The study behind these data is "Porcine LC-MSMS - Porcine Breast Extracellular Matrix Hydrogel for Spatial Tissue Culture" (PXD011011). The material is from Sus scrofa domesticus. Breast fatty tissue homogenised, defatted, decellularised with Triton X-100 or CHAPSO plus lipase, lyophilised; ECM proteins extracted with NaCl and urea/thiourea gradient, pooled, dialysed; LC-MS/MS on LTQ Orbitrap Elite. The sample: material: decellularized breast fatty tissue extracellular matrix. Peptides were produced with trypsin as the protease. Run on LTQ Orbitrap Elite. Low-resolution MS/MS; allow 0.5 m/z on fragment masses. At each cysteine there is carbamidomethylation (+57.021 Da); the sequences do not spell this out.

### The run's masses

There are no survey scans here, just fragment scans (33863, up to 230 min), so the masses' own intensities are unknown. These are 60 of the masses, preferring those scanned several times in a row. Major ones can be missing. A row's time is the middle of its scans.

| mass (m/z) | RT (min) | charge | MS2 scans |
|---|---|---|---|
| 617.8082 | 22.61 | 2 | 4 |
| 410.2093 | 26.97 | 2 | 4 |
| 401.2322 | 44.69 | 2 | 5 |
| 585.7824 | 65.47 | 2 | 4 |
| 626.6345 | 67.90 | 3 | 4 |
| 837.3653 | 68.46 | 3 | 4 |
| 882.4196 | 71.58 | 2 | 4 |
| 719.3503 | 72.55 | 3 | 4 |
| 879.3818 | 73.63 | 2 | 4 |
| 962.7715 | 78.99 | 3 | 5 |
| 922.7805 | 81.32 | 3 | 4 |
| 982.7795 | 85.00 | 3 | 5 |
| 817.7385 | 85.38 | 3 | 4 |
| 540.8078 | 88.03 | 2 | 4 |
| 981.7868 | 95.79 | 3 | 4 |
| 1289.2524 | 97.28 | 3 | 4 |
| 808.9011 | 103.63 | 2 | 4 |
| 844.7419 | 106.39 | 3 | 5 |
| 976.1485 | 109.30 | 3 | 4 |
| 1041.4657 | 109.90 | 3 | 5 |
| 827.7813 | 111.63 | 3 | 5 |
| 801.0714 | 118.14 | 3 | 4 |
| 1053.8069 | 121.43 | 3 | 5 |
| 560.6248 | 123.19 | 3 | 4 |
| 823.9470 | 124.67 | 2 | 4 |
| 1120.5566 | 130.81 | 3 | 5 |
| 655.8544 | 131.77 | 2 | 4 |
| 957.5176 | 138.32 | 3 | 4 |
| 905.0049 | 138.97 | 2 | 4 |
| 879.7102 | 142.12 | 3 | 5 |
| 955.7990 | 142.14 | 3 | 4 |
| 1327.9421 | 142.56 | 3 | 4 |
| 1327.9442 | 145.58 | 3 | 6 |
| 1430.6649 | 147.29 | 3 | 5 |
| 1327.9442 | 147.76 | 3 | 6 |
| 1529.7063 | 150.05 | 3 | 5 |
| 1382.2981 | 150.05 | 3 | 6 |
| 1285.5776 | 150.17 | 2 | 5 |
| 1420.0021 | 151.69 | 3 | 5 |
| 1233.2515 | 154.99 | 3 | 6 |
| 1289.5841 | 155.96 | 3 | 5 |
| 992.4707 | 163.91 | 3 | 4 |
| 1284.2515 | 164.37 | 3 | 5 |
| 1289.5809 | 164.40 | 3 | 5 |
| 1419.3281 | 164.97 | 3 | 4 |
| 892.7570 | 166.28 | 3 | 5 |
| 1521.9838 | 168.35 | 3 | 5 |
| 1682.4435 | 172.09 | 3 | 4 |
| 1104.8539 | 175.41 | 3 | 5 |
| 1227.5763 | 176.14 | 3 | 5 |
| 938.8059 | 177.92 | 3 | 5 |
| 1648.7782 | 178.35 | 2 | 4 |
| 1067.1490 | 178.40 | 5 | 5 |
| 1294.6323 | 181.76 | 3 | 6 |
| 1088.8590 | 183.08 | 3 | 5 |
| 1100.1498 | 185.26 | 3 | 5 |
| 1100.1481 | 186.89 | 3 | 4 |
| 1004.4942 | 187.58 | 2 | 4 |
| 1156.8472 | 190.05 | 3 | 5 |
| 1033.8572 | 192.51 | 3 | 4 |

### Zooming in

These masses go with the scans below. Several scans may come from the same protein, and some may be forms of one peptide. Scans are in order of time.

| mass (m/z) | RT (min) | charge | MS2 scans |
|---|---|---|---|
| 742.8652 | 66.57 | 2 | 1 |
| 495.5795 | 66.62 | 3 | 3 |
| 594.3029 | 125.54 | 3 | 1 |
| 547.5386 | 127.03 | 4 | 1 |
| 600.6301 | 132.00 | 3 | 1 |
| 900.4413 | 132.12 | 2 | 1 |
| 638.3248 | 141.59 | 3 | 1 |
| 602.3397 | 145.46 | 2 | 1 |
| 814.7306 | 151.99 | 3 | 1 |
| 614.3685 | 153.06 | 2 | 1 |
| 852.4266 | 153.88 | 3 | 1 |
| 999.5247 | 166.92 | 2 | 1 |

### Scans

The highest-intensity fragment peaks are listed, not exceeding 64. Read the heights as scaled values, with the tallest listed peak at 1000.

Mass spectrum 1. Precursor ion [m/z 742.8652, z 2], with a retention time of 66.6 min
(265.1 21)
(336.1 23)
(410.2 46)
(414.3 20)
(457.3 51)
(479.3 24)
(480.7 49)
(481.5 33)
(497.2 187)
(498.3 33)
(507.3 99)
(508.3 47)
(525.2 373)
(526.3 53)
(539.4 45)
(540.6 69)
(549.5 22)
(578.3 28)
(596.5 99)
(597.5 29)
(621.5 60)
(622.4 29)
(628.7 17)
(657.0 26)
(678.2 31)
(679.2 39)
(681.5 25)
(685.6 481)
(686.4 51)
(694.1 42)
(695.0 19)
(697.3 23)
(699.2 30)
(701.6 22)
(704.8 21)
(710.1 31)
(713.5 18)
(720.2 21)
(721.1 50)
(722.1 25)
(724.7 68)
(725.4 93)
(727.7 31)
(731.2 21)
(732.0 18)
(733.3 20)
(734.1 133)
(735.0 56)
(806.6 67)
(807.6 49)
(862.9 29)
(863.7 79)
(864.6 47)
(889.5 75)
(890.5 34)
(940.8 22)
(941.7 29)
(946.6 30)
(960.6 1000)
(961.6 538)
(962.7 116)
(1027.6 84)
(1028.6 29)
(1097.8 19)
Marked peaks: 539.4 = y5 | 596.5 = y6 | 806.6 = y8 | 863.7 = y9 | 960.6 = y10 | 685.6 = y15++ | 525.2 = b6 | 889.5 = b10 | 946.6 = b11 | 507.3 = b6-H2O | 497.2 = a6 | 734.1 = parent-H2O++ | 526.3 = b6 isotope | 597.5 = y6 isotope | 864.6 = y9 isotope | 890.5 = b10 isotope | 961.6 = y10 isotope
Leading candidate: DGASGHPGPIGPP(ox)GPR
Estimated confidence: favoured, 65%
Next best: -
Protein: Collagen type III alpha 1 chain (COL3A1, A0A8D2BLC3), if the peptide is right

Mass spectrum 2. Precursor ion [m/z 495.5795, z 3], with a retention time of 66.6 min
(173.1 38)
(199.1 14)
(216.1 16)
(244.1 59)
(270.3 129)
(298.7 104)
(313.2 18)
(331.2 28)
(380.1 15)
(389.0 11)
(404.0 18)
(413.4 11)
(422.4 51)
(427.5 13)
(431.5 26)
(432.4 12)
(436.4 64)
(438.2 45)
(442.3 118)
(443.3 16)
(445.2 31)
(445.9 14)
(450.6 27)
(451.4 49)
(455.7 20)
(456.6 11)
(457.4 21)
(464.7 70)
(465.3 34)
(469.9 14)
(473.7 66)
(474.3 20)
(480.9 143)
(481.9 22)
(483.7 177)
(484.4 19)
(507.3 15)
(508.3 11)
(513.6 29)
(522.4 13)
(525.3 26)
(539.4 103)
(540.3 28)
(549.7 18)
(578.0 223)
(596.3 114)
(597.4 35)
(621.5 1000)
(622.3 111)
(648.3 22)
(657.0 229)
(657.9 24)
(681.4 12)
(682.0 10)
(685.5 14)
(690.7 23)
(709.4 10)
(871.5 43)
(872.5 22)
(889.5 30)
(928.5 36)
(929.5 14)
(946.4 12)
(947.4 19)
Marked peaks: 442.3 = y4 | 539.4 = y5 | 270.3 = y5++ | 596.3 = y6 | 298.7 = y6++ | 480.9 = y10++ | 578.0 = y12++ | 621.5 = y13++ | 657.0 = y14++ | 173.1 = b2 | 244.1 = b3 | 331.2 = b4 | 525.3 = b6 | 889.5 = b10 | 445.2 = b10++ | 946.4 = b11 | 473.7 = b11++ | 871.5 = b10-H2O | 436.4 = b10-H2O++ | 928.5 = b11-H2O | 443.3 = y4 isotope | 540.3 = y5 isotope | 597.4 = y6 isotope | 872.5 = b10-H2O isotope | 929.5 = b11-H2O isotope
Leading candidate: DGASGHPGPIGPP(ox)GPR
Estimated confidence: favoured, 70%
Next best: -
Protein: Collagen type III alpha 1 chain (COL3A1, A0A8D2BLC3), if the peptide is right

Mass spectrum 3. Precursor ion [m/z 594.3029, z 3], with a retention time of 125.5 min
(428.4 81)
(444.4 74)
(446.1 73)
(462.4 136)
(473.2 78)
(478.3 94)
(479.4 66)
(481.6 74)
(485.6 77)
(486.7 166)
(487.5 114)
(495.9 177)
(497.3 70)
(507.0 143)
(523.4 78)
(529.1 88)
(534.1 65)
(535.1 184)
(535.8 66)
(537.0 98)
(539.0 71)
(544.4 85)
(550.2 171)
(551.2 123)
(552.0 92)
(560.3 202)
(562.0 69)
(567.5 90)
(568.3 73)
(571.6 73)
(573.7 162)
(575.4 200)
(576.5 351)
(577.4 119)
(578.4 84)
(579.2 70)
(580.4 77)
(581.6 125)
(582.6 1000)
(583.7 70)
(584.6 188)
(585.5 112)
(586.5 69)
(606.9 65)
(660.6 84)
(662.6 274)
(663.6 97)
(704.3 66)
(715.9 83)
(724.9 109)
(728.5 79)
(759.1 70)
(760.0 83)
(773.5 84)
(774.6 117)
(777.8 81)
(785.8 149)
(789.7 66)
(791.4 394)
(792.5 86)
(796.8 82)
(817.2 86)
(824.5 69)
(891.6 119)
Marked peaks: 462.4 = y4 | 575.4 = y5 | 662.6 = y6 | 791.4 = y7 | 891.6 = b8 | 495.9 = b9++ | 560.3 = b10++ | 660.6 = b12++ | 724.9 = b13++ | 444.4 = y4-H2O | 773.5 = b7-NH3 or y7-H2O | 663.6 = y6 isotope | 792.5 = y7 isotope
Leading candidate: KLQDFASTVESLEEGK
Estimated confidence: secure, 98%
Next best: -
Protein: Myosin-11 (A0A480PTG0)

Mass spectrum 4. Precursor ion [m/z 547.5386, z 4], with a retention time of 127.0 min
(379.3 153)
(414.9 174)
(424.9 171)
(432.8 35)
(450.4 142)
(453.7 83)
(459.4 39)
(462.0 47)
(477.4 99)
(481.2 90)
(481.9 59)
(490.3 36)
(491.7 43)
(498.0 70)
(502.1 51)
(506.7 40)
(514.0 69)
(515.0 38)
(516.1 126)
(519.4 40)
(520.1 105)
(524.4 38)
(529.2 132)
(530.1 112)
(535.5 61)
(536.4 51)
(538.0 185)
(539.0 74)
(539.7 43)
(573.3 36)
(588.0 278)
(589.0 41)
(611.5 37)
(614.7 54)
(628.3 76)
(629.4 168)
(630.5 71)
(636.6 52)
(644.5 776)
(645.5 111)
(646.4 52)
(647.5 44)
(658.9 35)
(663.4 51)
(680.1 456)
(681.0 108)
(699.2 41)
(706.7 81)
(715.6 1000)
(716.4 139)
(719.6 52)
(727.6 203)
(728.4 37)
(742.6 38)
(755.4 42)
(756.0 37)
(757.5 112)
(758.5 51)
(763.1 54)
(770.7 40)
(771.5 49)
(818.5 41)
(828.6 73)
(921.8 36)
Marked peaks: 459.4 = y4 | 818.5 = y7 | 588.0 = y10++ | 644.5 = y11++ | 680.1 = y12++ | 453.7 = y12+++ | 715.6 = y13++ | 477.4 = y13+++ | 520.1 = y14+++ | 516.1 = b4 | 629.4 = b5 | 757.5 = b6 | 379.3 = b6++ | 414.9 = b7++ | 450.4 = b8++ | 630.5 = b5 isotope | 758.5 = b6 isotope
Leading candidate: KEEELQAALSRLDDEIAQK picked at isotope +1
Estimated confidence: secure, 99%
Next best: -
Protein: Myosin-11 (A0A480PTG0)

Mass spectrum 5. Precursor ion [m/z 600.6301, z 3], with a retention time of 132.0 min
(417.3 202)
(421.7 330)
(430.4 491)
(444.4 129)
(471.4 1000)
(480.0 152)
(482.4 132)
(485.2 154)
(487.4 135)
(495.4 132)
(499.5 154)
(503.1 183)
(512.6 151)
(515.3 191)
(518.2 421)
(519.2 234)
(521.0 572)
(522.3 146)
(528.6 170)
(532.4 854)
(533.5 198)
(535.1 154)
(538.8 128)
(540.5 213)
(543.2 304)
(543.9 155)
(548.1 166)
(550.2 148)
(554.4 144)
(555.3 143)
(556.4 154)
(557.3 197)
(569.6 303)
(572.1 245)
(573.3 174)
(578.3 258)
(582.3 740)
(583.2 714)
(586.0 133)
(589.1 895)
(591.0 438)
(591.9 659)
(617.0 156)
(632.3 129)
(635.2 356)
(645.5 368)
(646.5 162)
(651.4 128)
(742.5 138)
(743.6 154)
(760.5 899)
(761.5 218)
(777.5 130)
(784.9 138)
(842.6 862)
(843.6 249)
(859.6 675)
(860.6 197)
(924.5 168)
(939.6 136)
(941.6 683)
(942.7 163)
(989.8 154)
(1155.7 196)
Marked peaks: 417.3 = y3 | 532.4 = y4 | 645.5 = y5 | 760.5 = y6 | 859.6 = y7 | 430.4 = y7++ | 480.0 = y8++ | 651.4 = y11++ | 499.5 = b4 | 842.6 = b7 | 941.6 = b8 | 471.4 = b8++ | 521.0 = b9++ | 1155.7 = b10 | 635.2 = b11++ | 515.3 = y4-NH3 | 742.5 = y6-H2O | 482.4 = b4-NH3 | 569.6 = b10-H2O++ | 421.7 = b7++ or y7-H2O++ | 533.5 = y4 isotope | 646.5 = y5 isotope | 761.5 = y6 isotope | 843.6 = b7 isotope | 860.6 = y7 isotope | 942.7 = b8 isotope
Leading candidate: QQELDDLVVDLDNQR
Estimated confidence: secure, 99%
Next best: -
Protein: Myosin-11 (A0A480PTG0)

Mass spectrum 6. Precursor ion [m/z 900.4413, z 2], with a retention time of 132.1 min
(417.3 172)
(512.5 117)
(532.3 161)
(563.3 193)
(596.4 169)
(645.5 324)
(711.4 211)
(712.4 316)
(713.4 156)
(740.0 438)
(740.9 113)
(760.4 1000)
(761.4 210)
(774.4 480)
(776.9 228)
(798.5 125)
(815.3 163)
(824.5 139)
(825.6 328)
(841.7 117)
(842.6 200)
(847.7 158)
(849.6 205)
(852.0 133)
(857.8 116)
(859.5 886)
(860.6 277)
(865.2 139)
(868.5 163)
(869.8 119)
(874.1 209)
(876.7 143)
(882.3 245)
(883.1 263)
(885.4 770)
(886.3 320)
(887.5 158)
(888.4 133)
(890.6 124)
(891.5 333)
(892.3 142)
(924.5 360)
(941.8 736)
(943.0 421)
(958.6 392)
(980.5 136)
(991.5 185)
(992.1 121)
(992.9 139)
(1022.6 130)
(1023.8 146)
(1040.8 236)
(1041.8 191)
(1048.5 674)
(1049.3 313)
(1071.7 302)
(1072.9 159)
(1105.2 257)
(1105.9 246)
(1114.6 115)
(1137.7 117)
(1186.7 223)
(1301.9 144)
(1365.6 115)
The same neutral mass as scan 5, in a different charge state and at about the same time. Shared peaks include that scan's b7, y3, y4, y5, y6 and y7.
Marked peaks: 417.3 = y3 | 532.3 = y4 | 645.5 = y5 | 760.4 = y6 | 859.5 = y7 | 958.6 = y8 | 1071.7 = y9 | 1186.7 = y10 | 1301.9 = y11 | 842.6 = b7 | 1040.8 = b9 | 596.4 = b5-H2O | 711.4 = b6-H2O | 712.4 = b6-NH3 | 824.5 = b7-H2O | 1022.6 = b9-H2O | 1137.7 = b10-H2O | 1365.6 = b12-H2O | 891.5 = parent-H2O++ | 713.4 = b6-NH3 isotope | 761.4 = y6 isotope | 860.6 = y7 isotope | 1041.8 = b9 isotope | 1072.9 = y9 isotope
Leading candidate: QQELDDLVVDLDNQR
Estimated confidence: secure, 99%
Next best: -
Protein: Myosin-11 (A0A480PTG0)

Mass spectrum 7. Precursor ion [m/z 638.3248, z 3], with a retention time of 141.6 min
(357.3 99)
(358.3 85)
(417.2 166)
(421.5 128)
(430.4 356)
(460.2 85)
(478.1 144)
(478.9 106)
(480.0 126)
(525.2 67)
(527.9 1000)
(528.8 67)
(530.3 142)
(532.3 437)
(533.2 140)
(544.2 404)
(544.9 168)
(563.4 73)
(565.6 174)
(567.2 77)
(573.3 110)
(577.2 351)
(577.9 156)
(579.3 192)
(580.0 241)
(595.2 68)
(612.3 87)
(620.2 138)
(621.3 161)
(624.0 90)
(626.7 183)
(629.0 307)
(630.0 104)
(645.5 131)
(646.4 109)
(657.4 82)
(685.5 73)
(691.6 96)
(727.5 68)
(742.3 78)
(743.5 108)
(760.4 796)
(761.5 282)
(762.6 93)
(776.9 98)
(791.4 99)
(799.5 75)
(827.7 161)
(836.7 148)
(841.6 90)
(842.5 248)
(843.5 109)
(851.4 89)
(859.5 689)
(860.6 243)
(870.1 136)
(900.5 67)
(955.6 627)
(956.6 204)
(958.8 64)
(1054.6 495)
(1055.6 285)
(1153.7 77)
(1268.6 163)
Compared with scan 5, the neutral mass is about 113.08 Da heavier. Shared peaks include scan 5's y3, y4, y5, y6, y7, y7++ and y8++. Shifted by that mass, divided by the ion's charge: that scan's b4 to 612.3 (b5 here), b7 to 955.6 (b8 here), b8 to 1054.6 (b9 here), b8++ to 527.9 (b9++ here), b9++ to 577.2 (b10++ here).
Marked peaks: 417.2 = y3 | 532.3 = y4 | 645.5 = y5 | 760.4 = y6 | 859.5 = y7 | 430.4 = y7++ | 480.0 = y8++ | 836.7 = y14++ | 900.5 = y15++ | 612.3 = b5 | 727.5 = b6 | 955.6 = b8 | 478.1 = b8++ | 1054.6 = b9 | 527.9 = b9++ | 1153.7 = b10 | 577.2 = b10++ | 1268.6 = b11 | 691.6 = b12++ | 870.1 = b15++ | 742.3 = y6-H2O | 842.5 = b7 or y7-NH3 | 533.2 = y4 isotope | 761.5 = y6 isotope | 860.6 = y7 isotope | 956.6 = b8 isotope | 1055.6 = b9 isotope
Leading candidate: LQQELDDLVVDLDNQR
Estimated confidence: secure, 99%
Next best: -
Protein: Myosin-11 (A0A480PTG0)

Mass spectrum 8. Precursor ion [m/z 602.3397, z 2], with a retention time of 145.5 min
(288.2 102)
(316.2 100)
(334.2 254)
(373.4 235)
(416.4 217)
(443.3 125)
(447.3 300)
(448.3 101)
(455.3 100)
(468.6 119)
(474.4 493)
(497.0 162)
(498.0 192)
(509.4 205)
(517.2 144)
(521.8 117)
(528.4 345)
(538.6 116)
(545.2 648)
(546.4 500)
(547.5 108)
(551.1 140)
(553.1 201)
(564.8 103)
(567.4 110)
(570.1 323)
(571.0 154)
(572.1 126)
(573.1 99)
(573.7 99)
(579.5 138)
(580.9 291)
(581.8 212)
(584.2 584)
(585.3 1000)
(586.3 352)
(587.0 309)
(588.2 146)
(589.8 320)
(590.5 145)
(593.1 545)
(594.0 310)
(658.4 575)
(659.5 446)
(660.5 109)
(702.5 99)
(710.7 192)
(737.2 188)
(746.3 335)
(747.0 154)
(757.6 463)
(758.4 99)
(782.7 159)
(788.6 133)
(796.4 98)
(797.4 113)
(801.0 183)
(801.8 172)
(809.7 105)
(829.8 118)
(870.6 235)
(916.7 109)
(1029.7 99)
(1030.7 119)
Marked peaks: 288.2 = y2 | 416.4 = y3 | 658.4 = y5 | 757.6 = y6 | 870.6 = y7 | 509.4 = y8++ | 334.2 = b3 | 447.3 = b4 | 788.6 = b7 | 916.7 = b8 | 1029.7 = b9 | 316.2 = b3-H2O | 545.2 = y9++ or y4 | 593.1 = parent-H2O++ | 448.3 = b4 isotope | 758.4 = y6 isotope
Leading candidate: DAFLVLEQLR
Estimated confidence: secure, 99%
Next best: -
Protein: Myosin-11 (A0A480PTG0)

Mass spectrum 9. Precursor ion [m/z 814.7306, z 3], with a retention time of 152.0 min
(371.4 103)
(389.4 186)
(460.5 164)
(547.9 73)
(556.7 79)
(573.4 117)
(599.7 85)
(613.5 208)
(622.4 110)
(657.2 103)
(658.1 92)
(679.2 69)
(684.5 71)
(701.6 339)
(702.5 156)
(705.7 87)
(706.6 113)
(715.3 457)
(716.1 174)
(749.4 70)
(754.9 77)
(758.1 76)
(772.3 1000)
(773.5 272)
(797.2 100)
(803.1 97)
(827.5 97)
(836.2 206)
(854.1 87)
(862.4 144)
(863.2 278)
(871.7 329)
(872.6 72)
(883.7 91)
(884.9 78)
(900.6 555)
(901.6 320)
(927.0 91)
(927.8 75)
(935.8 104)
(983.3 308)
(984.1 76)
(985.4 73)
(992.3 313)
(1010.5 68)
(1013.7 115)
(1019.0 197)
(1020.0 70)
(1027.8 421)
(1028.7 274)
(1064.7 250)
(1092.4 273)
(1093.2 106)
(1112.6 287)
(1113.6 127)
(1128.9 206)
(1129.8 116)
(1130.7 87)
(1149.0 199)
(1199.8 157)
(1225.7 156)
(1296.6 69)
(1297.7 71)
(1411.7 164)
Marked peaks: 389.4 = y3 | 460.5 = y4 | 573.4 = y5 | 701.6 = y6 | 900.6 = y8 | 1013.7 = y9 | 1199.8 = y11 | 854.1 = y15++ | 622.4 = b11++ | 715.3 = b13++ | 836.2 = b15++ | 871.7 = b16++ | 935.8 = b17++ | 992.3 = b18++ | 1027.8 = b19++ | 1092.4 = b20++ | 371.4 = y3-H2O | 684.5 = y6-NH3 | 883.7 = y8-NH3 | 1112.6 = b10-H2O | 1296.6 = b12-H2O | 1297.7 = b12-NH3 | 1411.7 = b13-H2O | 706.6 = b13-H2O++ | 983.3 = b18-H2O++ | 657.2 = y12++ or y17+++ | 772.3 = b14++ or y7 | 1128.9 = y20++ or y10 | 1149.0 = b21++ or y21-NH3++ | 702.5 = y6 isotope | 901.6 = y8 isotope
Leading candidate: EGEASDFHEQIADLQAQIAELK
Estimated confidence: secure, 99%
Next best: -
Protein: Myosin-11 (A0A480PTG0)

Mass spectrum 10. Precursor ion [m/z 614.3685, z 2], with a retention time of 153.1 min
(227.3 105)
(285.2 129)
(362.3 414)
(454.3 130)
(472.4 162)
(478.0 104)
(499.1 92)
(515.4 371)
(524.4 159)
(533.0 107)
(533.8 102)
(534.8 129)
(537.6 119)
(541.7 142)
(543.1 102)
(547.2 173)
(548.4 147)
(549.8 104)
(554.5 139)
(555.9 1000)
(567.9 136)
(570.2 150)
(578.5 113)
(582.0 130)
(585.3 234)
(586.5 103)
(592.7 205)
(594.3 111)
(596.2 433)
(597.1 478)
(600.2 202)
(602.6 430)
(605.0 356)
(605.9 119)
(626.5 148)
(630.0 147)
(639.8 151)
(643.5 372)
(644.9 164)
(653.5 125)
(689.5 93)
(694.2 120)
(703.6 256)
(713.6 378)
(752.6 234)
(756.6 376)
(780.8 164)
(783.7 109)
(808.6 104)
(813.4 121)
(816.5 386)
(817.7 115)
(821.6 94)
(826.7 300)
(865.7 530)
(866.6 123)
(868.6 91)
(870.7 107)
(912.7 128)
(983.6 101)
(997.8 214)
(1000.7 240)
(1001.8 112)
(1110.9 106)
Marked peaks: 515.4 = y5 | 643.5 = y6 | 756.6 = y7 | 472.4 = b5 | 713.6 = b7 | 826.7 = b8 | 997.8 = b10 | 1110.9 = b11 | 626.5 = y6-NH3 | 454.3 = b5-H2O | 808.6 = b8-H2O | 865.7 = b9-H2O | 605.0 = parent-H2O++
Leading candidate: VVSSVLQLGNIV
Estimated confidence: secure, 99%
Next best: -
Protein: Myosin-11 (A0A480PTG0)

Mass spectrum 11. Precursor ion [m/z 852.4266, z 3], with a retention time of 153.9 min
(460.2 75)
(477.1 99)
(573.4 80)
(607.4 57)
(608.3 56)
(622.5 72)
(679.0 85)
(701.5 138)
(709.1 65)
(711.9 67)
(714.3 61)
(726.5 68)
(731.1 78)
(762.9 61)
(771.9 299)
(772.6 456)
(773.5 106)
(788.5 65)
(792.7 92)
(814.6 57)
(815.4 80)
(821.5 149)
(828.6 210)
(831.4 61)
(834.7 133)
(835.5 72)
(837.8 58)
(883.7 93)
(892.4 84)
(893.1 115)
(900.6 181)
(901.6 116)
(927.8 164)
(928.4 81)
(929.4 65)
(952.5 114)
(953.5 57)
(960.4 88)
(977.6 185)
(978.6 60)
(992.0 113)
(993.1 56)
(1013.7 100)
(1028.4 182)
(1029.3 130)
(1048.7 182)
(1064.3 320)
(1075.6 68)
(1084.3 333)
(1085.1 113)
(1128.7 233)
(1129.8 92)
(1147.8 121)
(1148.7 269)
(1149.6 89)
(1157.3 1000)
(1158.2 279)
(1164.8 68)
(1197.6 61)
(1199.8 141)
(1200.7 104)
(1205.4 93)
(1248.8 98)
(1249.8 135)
Compared with scan 9, this peptide measures about 113.09 Da heavier. Shared peaks include that scan's y4, y5, y6, y8, y9 and y11. Moved by the same mass, divided by the ion's charge: that scan's b11++ to 679.0 (b12++ here), b15++ to 892.4 (b16++ here), b17++ to 992.0 (b18++ here), b18++ to 1048.7 (b19++ here), b19++ to 1084.3 (b20++ here).
Marked peaks: 460.2 = y4 | 573.4 = y5 | 701.5 = y6 | 772.6 = y7 | 900.6 = y8 | 1013.7 = y9 | 1128.7 = y10 | 1199.8 = y11 | 927.8 = y16++ | 1064.3 = y19++ | 1157.3 = y21++ | 622.5 = b11++ | 679.0 = b12++ | 828.6 = b15++ | 892.4 = b16++ | 992.0 = b18++ | 1048.7 = b19++ | 1084.3 = b20++ | 1205.4 = b22++ | 831.4 = b8-H2O | 762.9 = b14-H2O++ | 821.5 = a8 | 771.9 = b14++ or y21+++ | 883.7 = b16-H2O++ or y8-NH3 | 773.5 = y7 isotope | 901.6 = y8 isotope | 1129.8 = y10 isotope | 1200.7 = y11 isotope
Leading candidate: LEGEASDFHEQIADLQAQIAELK
Estimated confidence: secure, 99%
Next best: -
Protein: Myosin-11 (A0A480PTG0)

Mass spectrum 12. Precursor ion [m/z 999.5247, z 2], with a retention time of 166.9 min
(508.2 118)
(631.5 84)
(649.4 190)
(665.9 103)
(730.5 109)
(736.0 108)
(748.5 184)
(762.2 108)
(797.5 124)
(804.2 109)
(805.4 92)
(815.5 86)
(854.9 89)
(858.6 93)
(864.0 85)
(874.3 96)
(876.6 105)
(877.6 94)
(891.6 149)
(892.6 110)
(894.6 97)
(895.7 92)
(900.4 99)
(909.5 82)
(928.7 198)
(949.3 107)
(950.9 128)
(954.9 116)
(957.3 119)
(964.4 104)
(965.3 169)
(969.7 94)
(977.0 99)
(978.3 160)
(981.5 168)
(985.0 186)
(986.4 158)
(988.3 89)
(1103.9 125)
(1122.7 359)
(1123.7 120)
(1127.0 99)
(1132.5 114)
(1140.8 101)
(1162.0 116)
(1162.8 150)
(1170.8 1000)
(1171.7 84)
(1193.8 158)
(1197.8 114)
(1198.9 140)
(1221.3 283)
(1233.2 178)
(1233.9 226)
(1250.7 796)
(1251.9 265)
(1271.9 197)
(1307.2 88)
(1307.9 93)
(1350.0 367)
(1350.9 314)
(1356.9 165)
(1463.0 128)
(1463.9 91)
Marked peaks: 1122.7 = y9 | 1193.8 = y10 | 1250.7 = y11 | 1350.0 = y12 | 1463.0 = y13 | 649.4 = b6 | 748.5 = b7 | 876.6 = b9 | 730.5 = b7-H2O | 858.6 = b9-H2O | 1123.7 = y9 isotope | 1251.9 = y11 isotope | 1350.9 = y12 isotope | 1463.9 = y13 isotope
Leading candidate: DVTGYIVGANIETYLLEK
Estimated confidence: probable, 90%
Next best: -
Protein: Myosin-11 (A0A480PTG0)

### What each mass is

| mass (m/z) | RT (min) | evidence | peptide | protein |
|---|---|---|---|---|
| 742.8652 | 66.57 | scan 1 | DGASGHPGPIGPP(ox)GPR (uncertain) | COL3A1, if the peptide is right |
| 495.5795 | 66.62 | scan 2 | DGASGHPGPIGPP(ox)GPR (uncertain) | COL3A1, if the peptide is right |
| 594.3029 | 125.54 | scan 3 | KLQDFASTVESLEEGK | Myosin-11 (A0A480PTG0) |
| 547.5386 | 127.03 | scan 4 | KEEELQAALSRLDDEIAQK picked at isotope +1 | Myosin-11 (A0A480PTG0) |
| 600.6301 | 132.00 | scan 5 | QQELDDLVVDLDNQR | Myosin-11 (A0A480PTG0) |
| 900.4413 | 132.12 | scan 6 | QQELDDLVVDLDNQR | Myosin-11 (A0A480PTG0) |
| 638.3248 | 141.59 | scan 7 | LQQELDDLVVDLDNQR | Myosin-11 (A0A480PTG0) |
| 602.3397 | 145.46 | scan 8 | DAFLVLEQLR | Myosin-11 (A0A480PTG0) |
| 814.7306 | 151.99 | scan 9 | EGEASDFHEQIADLQAQIAELK | Myosin-11 (A0A480PTG0) |
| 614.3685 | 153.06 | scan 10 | VVSSVLQLGNIV | Myosin-11 (A0A480PTG0) |
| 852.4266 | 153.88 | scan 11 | LEGEASDFHEQIADLQAQIAELK | Myosin-11 (A0A480PTG0) |
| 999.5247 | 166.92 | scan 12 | DVTGYIVGANIETYLLEK | Myosin-11 (A0A480PTG0) |

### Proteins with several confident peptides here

- Scans 3, 4, 5, 6, 7, 8, 9, 10, 11 and 12: 9 peptides of Myosin-11 (A0A480PTG0). These scans cover residues 258-275, 356-367, 698-707, 1067-1089, 1095-1113, 1386-1401 and 1432-1447 of its 1979 residues.